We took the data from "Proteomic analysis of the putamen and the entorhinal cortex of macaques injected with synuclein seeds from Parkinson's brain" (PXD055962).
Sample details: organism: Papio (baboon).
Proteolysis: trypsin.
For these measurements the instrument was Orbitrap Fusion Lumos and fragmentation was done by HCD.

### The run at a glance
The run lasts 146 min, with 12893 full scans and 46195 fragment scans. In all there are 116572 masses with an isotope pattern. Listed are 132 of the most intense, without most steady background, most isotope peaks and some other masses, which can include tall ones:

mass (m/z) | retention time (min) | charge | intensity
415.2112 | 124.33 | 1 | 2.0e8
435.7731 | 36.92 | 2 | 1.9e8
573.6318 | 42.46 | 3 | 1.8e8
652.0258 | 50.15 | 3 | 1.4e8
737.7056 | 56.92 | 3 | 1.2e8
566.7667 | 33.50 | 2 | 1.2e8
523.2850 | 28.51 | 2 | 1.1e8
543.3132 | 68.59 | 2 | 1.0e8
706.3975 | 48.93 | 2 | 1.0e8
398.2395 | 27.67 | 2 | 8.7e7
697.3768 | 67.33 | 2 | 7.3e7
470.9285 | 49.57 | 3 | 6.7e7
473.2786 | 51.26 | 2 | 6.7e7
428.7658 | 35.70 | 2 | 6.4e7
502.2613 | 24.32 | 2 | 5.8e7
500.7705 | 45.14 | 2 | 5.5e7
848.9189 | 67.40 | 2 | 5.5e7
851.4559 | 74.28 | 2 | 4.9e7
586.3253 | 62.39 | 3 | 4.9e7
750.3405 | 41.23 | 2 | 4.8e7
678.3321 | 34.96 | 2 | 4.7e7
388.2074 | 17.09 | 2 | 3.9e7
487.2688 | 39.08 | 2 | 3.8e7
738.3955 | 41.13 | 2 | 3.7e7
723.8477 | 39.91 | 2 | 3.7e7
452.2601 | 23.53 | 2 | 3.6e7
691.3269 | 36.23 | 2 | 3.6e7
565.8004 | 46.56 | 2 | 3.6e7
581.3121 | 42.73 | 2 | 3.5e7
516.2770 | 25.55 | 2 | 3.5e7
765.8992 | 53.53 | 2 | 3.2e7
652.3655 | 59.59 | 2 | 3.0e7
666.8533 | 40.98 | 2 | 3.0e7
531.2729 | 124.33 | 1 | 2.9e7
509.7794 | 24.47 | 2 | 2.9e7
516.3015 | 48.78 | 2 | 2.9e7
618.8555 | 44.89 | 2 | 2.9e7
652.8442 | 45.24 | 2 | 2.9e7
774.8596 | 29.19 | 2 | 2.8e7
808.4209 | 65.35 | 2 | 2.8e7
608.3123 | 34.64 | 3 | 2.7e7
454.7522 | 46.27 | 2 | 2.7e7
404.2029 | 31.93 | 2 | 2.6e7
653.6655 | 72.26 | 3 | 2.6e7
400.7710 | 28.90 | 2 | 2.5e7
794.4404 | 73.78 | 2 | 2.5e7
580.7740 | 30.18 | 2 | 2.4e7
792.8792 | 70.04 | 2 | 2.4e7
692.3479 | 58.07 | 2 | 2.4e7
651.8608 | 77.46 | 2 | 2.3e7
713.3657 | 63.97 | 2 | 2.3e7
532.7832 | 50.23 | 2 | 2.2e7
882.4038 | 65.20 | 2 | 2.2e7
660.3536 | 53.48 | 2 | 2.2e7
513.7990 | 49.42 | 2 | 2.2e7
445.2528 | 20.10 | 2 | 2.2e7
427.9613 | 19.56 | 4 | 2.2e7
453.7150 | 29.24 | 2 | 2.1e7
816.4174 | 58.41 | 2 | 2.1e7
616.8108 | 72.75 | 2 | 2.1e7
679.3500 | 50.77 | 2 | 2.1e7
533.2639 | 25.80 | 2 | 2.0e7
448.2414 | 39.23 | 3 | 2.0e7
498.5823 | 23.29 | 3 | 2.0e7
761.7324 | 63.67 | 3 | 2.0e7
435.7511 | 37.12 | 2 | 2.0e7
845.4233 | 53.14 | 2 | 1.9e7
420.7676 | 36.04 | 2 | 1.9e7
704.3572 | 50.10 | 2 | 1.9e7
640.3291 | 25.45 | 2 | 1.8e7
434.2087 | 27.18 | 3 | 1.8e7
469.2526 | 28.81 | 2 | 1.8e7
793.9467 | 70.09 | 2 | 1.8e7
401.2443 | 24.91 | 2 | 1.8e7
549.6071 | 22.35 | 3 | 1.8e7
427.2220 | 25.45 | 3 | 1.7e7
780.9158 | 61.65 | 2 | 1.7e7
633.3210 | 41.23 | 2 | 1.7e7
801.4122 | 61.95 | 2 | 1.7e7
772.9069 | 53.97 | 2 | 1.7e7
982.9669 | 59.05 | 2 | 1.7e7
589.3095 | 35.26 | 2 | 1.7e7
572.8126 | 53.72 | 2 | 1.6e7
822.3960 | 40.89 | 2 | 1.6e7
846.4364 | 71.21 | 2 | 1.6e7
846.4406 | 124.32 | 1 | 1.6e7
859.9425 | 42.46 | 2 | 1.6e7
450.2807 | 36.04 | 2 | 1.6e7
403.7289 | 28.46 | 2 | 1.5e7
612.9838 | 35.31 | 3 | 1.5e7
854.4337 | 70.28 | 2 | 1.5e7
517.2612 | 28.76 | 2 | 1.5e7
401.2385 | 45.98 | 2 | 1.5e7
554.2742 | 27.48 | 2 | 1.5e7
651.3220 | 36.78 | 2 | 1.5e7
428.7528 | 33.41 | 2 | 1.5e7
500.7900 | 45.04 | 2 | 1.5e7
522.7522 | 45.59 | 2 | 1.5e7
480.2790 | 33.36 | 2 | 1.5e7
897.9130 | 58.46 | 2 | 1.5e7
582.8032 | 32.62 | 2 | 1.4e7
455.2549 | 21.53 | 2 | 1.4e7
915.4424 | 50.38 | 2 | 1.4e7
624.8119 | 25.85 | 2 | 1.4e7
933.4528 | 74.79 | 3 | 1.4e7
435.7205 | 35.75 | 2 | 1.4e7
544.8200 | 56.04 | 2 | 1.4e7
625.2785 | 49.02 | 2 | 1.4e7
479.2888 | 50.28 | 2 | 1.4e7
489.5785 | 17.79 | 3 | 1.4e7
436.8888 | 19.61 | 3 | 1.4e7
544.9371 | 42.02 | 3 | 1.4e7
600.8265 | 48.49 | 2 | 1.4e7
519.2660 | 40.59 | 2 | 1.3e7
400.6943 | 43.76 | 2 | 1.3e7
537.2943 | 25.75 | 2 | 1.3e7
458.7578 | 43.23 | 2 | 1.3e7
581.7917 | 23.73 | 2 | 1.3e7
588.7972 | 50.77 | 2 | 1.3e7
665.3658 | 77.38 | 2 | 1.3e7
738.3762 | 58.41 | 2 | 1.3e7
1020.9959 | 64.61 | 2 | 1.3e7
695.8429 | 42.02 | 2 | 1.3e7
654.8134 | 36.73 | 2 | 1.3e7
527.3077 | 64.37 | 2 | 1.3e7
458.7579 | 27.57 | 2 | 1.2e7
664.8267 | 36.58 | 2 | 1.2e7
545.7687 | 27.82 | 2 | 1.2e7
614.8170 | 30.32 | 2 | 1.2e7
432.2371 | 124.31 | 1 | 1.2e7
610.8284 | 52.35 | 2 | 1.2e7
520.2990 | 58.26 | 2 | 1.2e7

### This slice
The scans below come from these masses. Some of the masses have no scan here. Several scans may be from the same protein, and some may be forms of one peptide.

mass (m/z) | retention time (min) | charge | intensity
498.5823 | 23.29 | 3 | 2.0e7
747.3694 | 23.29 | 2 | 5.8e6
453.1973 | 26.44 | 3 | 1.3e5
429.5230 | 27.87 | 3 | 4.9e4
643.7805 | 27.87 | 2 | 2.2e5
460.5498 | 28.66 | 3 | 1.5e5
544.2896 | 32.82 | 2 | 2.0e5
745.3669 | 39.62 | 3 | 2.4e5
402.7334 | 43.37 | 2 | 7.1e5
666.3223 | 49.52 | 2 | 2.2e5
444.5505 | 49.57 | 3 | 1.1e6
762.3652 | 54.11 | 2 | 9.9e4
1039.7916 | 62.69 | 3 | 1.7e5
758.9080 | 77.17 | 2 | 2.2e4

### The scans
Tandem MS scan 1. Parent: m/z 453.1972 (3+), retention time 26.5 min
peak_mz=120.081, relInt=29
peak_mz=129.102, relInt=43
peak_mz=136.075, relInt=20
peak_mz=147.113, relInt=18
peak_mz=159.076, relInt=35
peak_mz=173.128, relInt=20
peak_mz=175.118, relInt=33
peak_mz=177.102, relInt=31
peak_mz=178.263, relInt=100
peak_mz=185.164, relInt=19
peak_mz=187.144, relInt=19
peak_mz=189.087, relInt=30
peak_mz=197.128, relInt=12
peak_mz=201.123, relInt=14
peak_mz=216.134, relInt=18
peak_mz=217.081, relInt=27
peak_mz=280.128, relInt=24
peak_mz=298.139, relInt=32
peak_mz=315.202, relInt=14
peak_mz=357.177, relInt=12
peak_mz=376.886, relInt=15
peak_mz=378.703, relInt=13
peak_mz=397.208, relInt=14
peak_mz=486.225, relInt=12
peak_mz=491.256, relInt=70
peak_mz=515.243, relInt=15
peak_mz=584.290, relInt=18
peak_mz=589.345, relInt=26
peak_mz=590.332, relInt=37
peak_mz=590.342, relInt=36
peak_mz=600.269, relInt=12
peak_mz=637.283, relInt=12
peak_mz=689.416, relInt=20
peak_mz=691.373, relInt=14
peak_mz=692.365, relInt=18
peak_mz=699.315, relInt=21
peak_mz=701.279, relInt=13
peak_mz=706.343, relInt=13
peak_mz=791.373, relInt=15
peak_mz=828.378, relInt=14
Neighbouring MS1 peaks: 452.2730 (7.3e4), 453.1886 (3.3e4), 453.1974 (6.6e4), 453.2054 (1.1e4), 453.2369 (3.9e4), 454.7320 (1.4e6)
Putative IDs:
1. DAEDVDLNHC(+71.04)R (confidence 0.40)
Protein: Protein phosphatase 1 regulatory subunit 7 (A0A096ND99, Papio anubis), if the peptide is right
Annotation: a2 159.076, y1 175.118, y5^2 357.177, y3 486.225, y4 600.269, y6 828.378

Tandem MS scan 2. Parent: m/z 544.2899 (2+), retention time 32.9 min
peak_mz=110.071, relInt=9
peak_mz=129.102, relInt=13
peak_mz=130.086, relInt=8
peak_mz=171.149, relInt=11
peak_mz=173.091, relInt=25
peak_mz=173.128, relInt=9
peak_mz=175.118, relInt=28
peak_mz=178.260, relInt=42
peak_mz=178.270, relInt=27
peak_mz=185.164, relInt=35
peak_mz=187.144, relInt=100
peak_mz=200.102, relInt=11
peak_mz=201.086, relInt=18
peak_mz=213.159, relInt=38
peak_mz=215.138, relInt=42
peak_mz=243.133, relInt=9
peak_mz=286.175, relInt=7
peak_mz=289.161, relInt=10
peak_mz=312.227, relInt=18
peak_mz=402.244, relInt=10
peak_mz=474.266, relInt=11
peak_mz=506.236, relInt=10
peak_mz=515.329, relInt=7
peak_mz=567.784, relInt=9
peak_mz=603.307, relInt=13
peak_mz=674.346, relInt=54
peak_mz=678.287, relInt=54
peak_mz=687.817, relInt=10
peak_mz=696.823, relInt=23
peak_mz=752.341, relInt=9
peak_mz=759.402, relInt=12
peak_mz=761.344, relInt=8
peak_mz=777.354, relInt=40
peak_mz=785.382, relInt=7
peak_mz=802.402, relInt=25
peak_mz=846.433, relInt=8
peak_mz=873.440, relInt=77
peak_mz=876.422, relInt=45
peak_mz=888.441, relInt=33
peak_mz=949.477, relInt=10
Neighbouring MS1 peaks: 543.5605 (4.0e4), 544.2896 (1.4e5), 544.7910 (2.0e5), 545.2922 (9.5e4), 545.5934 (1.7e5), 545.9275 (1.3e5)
Putative IDs:
1. TLAQAEALDR (confidence 0.99)
Protein: GTP:AMP phosphotransferase AK3, mitochondrial (AK3, A0A096P1M3, Papio anubis)
Annotation: y1 175.118, a2 187.144, b2 215.138, b3 286.175, y4 474.266, y5 603.307, y6 674.346, y7-NH3 785.382, y7 802.402, y8 873.440

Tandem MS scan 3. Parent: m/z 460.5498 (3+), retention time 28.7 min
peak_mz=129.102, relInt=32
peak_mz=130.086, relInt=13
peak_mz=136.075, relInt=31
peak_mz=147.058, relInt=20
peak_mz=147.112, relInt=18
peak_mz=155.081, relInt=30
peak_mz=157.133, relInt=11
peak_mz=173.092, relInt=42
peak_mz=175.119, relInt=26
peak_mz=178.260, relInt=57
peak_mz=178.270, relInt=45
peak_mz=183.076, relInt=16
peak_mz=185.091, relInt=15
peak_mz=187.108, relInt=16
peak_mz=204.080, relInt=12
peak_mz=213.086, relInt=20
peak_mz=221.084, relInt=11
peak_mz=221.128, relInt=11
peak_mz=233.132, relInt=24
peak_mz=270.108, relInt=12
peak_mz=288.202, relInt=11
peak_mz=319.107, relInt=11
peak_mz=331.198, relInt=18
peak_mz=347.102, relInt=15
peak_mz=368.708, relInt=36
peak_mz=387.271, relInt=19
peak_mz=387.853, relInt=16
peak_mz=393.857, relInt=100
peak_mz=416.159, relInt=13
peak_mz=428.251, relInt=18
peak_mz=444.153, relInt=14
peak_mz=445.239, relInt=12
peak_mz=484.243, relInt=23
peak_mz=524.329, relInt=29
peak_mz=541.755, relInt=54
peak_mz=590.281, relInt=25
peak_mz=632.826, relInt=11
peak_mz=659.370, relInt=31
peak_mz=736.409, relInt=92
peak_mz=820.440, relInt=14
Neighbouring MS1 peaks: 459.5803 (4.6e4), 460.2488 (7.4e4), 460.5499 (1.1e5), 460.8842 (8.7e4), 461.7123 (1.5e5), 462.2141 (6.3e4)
Putative IDs:
1. EAPDGC(+71.04)PDHVLR (confidence 0.75)
Protein: Neurochondrin (NCDN, A0A096N7C1, Papio anubis), if the peptide is right
Annotation: a2 173.092, y1 175.119, b2-H2O 183.076, internal PDG 270.108, y2 288.202, internal DGC(+71.04) 347.102, y6^2 368.708, y3 387.271, y10^3 393.857, internal PDGC(+71.04) 444.153, y8^2 484.243, y4 524.329, y9^2 541.755, y10^2 590.281, y6 736.409

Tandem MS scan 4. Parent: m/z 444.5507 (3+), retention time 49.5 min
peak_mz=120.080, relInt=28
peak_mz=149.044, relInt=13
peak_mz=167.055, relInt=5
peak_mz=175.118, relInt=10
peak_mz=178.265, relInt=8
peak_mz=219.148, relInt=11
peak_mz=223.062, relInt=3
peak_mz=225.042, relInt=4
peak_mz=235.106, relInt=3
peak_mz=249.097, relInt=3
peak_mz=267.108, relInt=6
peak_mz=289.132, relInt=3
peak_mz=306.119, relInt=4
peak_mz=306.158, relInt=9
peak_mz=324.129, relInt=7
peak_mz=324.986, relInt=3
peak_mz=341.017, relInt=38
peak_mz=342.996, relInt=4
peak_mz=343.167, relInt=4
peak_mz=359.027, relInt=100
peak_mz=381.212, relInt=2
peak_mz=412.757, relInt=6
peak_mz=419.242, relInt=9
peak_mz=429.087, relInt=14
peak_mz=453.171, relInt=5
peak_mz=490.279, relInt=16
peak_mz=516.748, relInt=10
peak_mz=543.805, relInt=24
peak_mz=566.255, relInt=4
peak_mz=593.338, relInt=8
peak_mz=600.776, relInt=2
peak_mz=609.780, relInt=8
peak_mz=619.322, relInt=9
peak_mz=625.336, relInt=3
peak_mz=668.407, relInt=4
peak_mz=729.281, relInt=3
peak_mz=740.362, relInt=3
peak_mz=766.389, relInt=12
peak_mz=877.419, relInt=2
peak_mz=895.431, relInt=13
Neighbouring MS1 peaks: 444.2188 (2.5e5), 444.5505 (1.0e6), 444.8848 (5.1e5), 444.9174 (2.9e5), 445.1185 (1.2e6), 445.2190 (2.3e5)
Putative IDs:
1. LGEHEFEALMR (confidence 0.99)
Protein: Adducin 2 (ADD2, A0A096N0H9, Papio anubis)
Annotation: immonium F 120.080, y1 175.118, y2-NH3 289.132, internal GEH-H2O 306.119, y2 306.158, internal GEH 324.129, y3 419.242, internal GEHE 453.171, y4 490.279, y8^2 516.748, b5 566.255, y10-H2O^2 600.776, y10^2 609.780, y5 619.322, y6 766.389, y7-H2O 877.419, y7 895.431

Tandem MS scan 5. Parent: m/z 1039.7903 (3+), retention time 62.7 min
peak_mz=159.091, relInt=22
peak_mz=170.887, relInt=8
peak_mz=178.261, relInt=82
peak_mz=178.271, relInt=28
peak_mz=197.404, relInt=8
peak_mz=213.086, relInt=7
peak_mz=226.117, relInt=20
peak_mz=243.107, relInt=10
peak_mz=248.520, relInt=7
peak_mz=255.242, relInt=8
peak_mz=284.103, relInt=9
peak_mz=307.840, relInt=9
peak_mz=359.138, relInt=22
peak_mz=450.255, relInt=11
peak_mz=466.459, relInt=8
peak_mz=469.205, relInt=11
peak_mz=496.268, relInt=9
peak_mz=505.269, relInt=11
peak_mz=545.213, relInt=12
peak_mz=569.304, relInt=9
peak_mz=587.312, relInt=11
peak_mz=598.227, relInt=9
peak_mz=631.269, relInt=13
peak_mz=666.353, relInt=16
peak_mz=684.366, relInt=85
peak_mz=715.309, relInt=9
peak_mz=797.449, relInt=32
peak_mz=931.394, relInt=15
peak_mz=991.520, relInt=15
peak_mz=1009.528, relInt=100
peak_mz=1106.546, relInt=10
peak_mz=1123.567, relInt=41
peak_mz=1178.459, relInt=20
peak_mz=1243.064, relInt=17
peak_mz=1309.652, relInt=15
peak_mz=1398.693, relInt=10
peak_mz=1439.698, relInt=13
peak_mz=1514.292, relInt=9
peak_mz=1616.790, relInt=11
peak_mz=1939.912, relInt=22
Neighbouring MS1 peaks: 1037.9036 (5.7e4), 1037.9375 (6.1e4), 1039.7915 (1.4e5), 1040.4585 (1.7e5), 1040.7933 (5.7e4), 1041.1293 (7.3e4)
Putative IDs:
1. STSGPGM(+15.99)PM(+15.99)NWPQFEEWNPDLPHTTTK (confidence 0.90)
Protein: Protein kinase C and casein kinase substrate in neurons protein 1 (PACSIN1, A0A096NHL6, Papio anubis)
Annotation: immonium W 159.091, internal PD 213.086, internal PQ 226.117, internal PM(+15.99)N 359.138, y4 450.255, b6-H2O 469.205, y9^2 505.269, internal PM(+15.99)NW 545.213, y5-H2O 569.304, y5 587.312, internal PQFEE 631.269, y6-H2O 666.353, y6 684.366, y7 797.449, y9-H2O 991.520, y9 1009.528, y10-NH3 1106.546, y10 1123.567, b11 1178.459, y11 1309.652, y16 1939.912

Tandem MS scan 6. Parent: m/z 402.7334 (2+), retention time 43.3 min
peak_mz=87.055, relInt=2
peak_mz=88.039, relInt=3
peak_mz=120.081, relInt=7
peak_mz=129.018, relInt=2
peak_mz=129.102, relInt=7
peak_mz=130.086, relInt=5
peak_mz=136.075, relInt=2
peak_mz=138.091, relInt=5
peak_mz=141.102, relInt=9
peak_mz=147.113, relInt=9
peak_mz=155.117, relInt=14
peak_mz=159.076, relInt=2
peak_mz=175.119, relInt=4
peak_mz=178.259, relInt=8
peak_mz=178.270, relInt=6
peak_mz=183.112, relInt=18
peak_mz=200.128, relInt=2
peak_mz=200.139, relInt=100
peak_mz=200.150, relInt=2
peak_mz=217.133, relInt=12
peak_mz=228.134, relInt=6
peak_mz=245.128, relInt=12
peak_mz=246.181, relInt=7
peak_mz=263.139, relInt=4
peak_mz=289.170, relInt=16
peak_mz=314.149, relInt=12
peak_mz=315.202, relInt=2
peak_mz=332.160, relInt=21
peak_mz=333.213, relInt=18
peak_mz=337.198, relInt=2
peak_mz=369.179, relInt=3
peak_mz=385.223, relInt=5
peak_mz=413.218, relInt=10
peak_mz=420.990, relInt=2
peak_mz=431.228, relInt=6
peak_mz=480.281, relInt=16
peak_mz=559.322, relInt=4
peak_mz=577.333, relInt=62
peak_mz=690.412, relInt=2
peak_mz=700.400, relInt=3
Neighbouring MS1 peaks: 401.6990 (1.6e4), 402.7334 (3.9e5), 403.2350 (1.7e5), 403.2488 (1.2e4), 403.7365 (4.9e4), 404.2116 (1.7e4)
Putative IDs:
1. NLPFSVK (confidence 0.99)
Protein: Cytochrome c oxidase subunit 7C, mitochondrial (A0A8I5R5X8, Papio anubis)
Annotation: a1 87.055, immonium F 120.081, y1-H2O 129.102, y1-NH3 130.086, y1 147.113, a2 200.139, internal PF-CO 217.133, b2 228.134, internal PF 245.128, y2 246.181, y5^2 289.170, internal PFS-H2O 314.149, y3-H2O 315.202, internal PFS 332.160, y3 333.213, y6-NH3^2 337.198, internal PFSV 431.228, y4 480.281, y5-H2O 559.322, y5 577.333, y6 690.412

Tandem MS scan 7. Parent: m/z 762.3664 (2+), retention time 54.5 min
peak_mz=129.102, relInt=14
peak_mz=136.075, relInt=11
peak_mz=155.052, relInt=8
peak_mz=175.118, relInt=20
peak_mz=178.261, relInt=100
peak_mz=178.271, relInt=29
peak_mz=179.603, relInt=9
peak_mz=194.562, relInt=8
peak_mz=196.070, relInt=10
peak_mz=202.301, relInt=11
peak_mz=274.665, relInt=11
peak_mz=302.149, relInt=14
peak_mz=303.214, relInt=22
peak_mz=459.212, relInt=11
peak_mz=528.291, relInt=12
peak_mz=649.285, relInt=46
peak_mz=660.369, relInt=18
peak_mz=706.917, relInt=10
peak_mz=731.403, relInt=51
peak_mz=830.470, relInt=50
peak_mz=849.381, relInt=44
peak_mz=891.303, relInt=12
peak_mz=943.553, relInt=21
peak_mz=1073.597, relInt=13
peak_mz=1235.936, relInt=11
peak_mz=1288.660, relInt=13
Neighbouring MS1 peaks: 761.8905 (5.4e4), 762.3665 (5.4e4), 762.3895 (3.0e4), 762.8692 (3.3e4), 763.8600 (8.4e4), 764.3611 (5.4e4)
Putative IDs: unidentified

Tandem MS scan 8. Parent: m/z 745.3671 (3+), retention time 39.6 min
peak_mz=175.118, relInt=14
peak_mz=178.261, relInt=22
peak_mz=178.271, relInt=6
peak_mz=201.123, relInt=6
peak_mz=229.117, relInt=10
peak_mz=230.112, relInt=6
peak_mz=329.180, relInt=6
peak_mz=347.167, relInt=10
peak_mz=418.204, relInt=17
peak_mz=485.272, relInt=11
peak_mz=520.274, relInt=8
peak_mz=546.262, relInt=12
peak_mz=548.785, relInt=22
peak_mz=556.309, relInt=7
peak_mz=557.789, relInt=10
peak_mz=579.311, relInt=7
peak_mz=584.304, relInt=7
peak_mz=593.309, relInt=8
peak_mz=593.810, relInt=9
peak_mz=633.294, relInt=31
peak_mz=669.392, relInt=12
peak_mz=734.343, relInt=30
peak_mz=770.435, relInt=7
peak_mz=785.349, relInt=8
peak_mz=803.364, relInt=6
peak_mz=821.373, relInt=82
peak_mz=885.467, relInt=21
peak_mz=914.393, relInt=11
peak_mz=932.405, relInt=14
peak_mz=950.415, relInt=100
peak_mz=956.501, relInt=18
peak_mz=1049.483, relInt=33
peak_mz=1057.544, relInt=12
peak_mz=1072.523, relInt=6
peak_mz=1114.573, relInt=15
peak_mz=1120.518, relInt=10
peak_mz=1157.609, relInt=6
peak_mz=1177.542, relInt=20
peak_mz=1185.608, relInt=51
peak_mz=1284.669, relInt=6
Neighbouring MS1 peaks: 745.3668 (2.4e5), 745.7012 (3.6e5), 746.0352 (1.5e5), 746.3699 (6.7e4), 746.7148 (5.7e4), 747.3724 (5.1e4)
Putative IDs:
1. KAEGVALTN(+0.98)ATGAVESTSQAGDR (confidence 0.99)
Protein: Protein kinase C and casein kinase substrate in neurons protein 1 (PACSIN1, A0A096NHL6, Papio anubis)
Annotation: y1 175.118, internal VE-CO 201.123, internal VE 229.117, internal ATG 230.112, b3 329.180, y3 347.167, y4 418.204, b5 485.272, b11-H2O^2 520.274, y5 546.262, b12-H2O^2 548.785, b6 556.309, b12^2 557.789, b13-H2O^2 584.304, b13^2 593.309, b13^2 iso1 593.810, y6 633.294, b7 669.392, y7 734.343, b8 770.435, y8-H2O 803.364, y8 821.373, b9 885.467, y9-H2O 932.405, y9 950.415, b10 956.501, y10 1049.483, b11 1057.544, b12 1114.573, y11 1120.518, a13 1157.609, y12 1177.542, b13 1185.608, b14 1284.669

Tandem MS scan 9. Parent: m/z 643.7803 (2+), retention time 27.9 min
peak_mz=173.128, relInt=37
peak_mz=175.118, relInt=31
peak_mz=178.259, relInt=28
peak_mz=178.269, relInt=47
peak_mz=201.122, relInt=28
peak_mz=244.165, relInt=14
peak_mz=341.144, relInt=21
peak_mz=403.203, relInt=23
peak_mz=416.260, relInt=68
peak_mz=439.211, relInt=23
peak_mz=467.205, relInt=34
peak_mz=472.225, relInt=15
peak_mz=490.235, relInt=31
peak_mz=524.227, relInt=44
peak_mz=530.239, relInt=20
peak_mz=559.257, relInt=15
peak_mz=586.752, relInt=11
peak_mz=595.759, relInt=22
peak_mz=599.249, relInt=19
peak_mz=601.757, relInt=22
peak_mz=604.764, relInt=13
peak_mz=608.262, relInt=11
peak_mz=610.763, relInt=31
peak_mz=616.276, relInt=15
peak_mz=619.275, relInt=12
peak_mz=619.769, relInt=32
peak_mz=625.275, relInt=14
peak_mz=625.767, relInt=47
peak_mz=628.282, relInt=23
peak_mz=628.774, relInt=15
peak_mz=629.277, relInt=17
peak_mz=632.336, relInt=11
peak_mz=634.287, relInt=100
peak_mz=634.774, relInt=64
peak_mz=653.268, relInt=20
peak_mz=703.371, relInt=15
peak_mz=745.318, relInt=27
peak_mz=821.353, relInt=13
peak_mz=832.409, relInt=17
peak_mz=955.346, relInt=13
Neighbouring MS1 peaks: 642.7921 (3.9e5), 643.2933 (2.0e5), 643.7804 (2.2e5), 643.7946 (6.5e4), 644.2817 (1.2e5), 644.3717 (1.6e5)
Putative IDs:
1. SLLEGEGSSGGGGR with an aluminium ion in place of three protons (+23.958 Da); the site is not settled (confidence 0.90)
Protein: Keratin, type I cytoskeletal 10 (KRT10, A0A096P5I5, Papio anubis) (or a close relative)
Annotation: a2 173.128, y1 175.118, b2 201.122, y5 403.203, a4 439.211, b4 467.205, y6-H2O 472.225, y6 490.235, b5 524.227, y7-H2O 559.257, y8-H2O 616.276, a6 625.275, y8 634.287, precursor-H2O^2 634.774, b6 653.268, y9-H2O 745.318, y11-H2O 955.346

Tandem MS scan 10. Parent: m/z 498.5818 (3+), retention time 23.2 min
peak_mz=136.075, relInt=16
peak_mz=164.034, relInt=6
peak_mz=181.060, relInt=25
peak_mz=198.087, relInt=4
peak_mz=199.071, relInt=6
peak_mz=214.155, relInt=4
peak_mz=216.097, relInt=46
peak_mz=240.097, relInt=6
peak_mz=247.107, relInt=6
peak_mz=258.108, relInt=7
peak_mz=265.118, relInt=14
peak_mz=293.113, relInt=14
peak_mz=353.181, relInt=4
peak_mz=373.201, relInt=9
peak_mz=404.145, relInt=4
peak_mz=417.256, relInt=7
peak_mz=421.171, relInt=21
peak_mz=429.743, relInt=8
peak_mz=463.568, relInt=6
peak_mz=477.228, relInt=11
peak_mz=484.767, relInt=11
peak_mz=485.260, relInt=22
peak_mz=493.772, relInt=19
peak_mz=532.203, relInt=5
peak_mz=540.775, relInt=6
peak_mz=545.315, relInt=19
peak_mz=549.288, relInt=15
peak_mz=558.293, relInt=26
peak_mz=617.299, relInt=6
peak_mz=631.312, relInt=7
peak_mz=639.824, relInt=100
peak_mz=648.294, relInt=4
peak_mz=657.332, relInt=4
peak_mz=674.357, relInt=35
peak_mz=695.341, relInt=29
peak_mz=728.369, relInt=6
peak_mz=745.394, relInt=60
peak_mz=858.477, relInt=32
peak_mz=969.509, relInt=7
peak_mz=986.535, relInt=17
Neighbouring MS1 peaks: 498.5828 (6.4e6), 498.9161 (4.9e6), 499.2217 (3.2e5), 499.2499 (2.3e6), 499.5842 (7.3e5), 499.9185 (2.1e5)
Putative IDs:
1. SQYEQLAEQNRK (confidence 0.99)
Protein: Keratin, type I cytoskeletal 10 (KRT10, A0A096P5I5, Papio anubis) (or a close relative)
Annotation: immonium Y 136.075, b2-H2O 198.087, b2-NH3 199.071, b2 216.097, internal EQ-H2O 240.097, internal EQ 258.108, internal YE-CO 265.118, internal YE 293.113, y6^2 373.201, y3 417.256, internal QYE 421.171, y7^2 429.743, y8-H2O^2 484.767, y8-NH3^2 485.260, y8^2 493.772, y4 545.315, y9-H2O^2 549.288, y9^2 558.293, y10-NH3^2 631.312, y10^2 639.824, y5-NH3 657.332, y5 674.357, y11-NH3^2 695.341, y6-NH3 728.369, y6 745.394, y7 858.477, y8-NH3 969.509, y8 986.535

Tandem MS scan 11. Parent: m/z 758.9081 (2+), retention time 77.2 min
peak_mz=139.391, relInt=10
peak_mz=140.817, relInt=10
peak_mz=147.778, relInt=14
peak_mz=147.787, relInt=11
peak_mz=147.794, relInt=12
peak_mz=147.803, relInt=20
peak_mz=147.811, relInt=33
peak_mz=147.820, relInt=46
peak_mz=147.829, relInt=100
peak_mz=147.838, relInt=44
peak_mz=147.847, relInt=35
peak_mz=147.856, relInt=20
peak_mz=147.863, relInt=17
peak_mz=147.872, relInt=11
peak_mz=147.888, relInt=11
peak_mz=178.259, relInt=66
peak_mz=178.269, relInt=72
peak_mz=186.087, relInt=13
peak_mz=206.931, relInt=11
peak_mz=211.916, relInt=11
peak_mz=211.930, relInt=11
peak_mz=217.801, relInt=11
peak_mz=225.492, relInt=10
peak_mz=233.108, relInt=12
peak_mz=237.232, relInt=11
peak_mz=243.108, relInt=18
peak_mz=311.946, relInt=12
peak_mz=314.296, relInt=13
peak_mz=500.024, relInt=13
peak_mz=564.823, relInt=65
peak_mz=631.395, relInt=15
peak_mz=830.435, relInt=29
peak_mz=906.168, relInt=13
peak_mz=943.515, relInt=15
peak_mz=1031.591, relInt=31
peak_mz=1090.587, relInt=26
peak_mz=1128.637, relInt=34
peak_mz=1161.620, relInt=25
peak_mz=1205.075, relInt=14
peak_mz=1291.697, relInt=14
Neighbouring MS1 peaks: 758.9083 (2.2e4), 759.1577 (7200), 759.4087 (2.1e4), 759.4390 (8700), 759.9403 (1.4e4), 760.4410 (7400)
Putative IDs:
1. NAGLAFIELINEGR (confidence 0.90)
Protein: Neurobeachin (NBEA, A0A8I5R649, Papio anubis)
Annotation: b2 186.087, b3 243.108, y7 830.435, y8 943.515, y9 1090.587, y10 1161.620

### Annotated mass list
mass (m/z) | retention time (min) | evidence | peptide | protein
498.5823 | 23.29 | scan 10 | SQYEQLAEQNRK | KRT10 (or a close relative)
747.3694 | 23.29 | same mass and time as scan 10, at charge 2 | SQYEQLAEQNRK | KRT10 (or a close relative)
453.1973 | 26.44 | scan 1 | DAEDVDLNHC(+71.04)R (only a guess) | Protein phosphatase 1 regulatory subunit 7 (A0A096ND99), if the peptide is right
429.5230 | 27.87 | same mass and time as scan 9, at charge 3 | SLLEGEGSSGGGGR with an aluminium ion in place of three protons (+23.958 Da); the site is not settled | KRT10 (or a close relative)
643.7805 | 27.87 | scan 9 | SLLEGEGSSGGGGR with an aluminium ion in place of three protons (+23.958 Da) (unlocalised) | KRT10 (or a close relative)
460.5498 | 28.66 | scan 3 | EAPDGC(+71.04)PDHVLR (uncertain) | NCDN, if the peptide is right
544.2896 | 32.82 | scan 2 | TLAQAEALDR | AK3
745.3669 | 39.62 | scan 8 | KAEGVALTN(+0.98)ATGAVESTSQAGDR | PACSIN1
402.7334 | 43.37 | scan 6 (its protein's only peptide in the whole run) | NLPFSVK | Cytochrome c oxidase subunit 7C, mitochondrial (A0A8I5R5X8) (rests on one peptide)
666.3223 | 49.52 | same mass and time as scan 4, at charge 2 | LGEHEFEALMR | ADD2
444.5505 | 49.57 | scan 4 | LGEHEFEALMR | ADD2
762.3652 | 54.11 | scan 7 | unknown | -
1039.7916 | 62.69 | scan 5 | STSGPGM(+15.99)PM(+15.99)NWPQFEEWNPDLPHTTTK | PACSIN1
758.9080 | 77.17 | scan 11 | NAGLAFIELINEGR | NBEA

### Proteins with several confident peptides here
- Scans 5 and 8: 2 peptides of Protein kinase C and casein kinase substrate in neurons protein 1 (PACSIN1, A0A096NHL6, Papio anubis). These scans cover residues 289-315 and 322-344 of its 444 residues.
- Scans 9 and 10: 2 peptides of Keratin, type I cytoskeletal 10 (KRT10, A0A096P5I5, Papio anubis). These scans cover residues 313-324 and 441-454 of its 574 residues.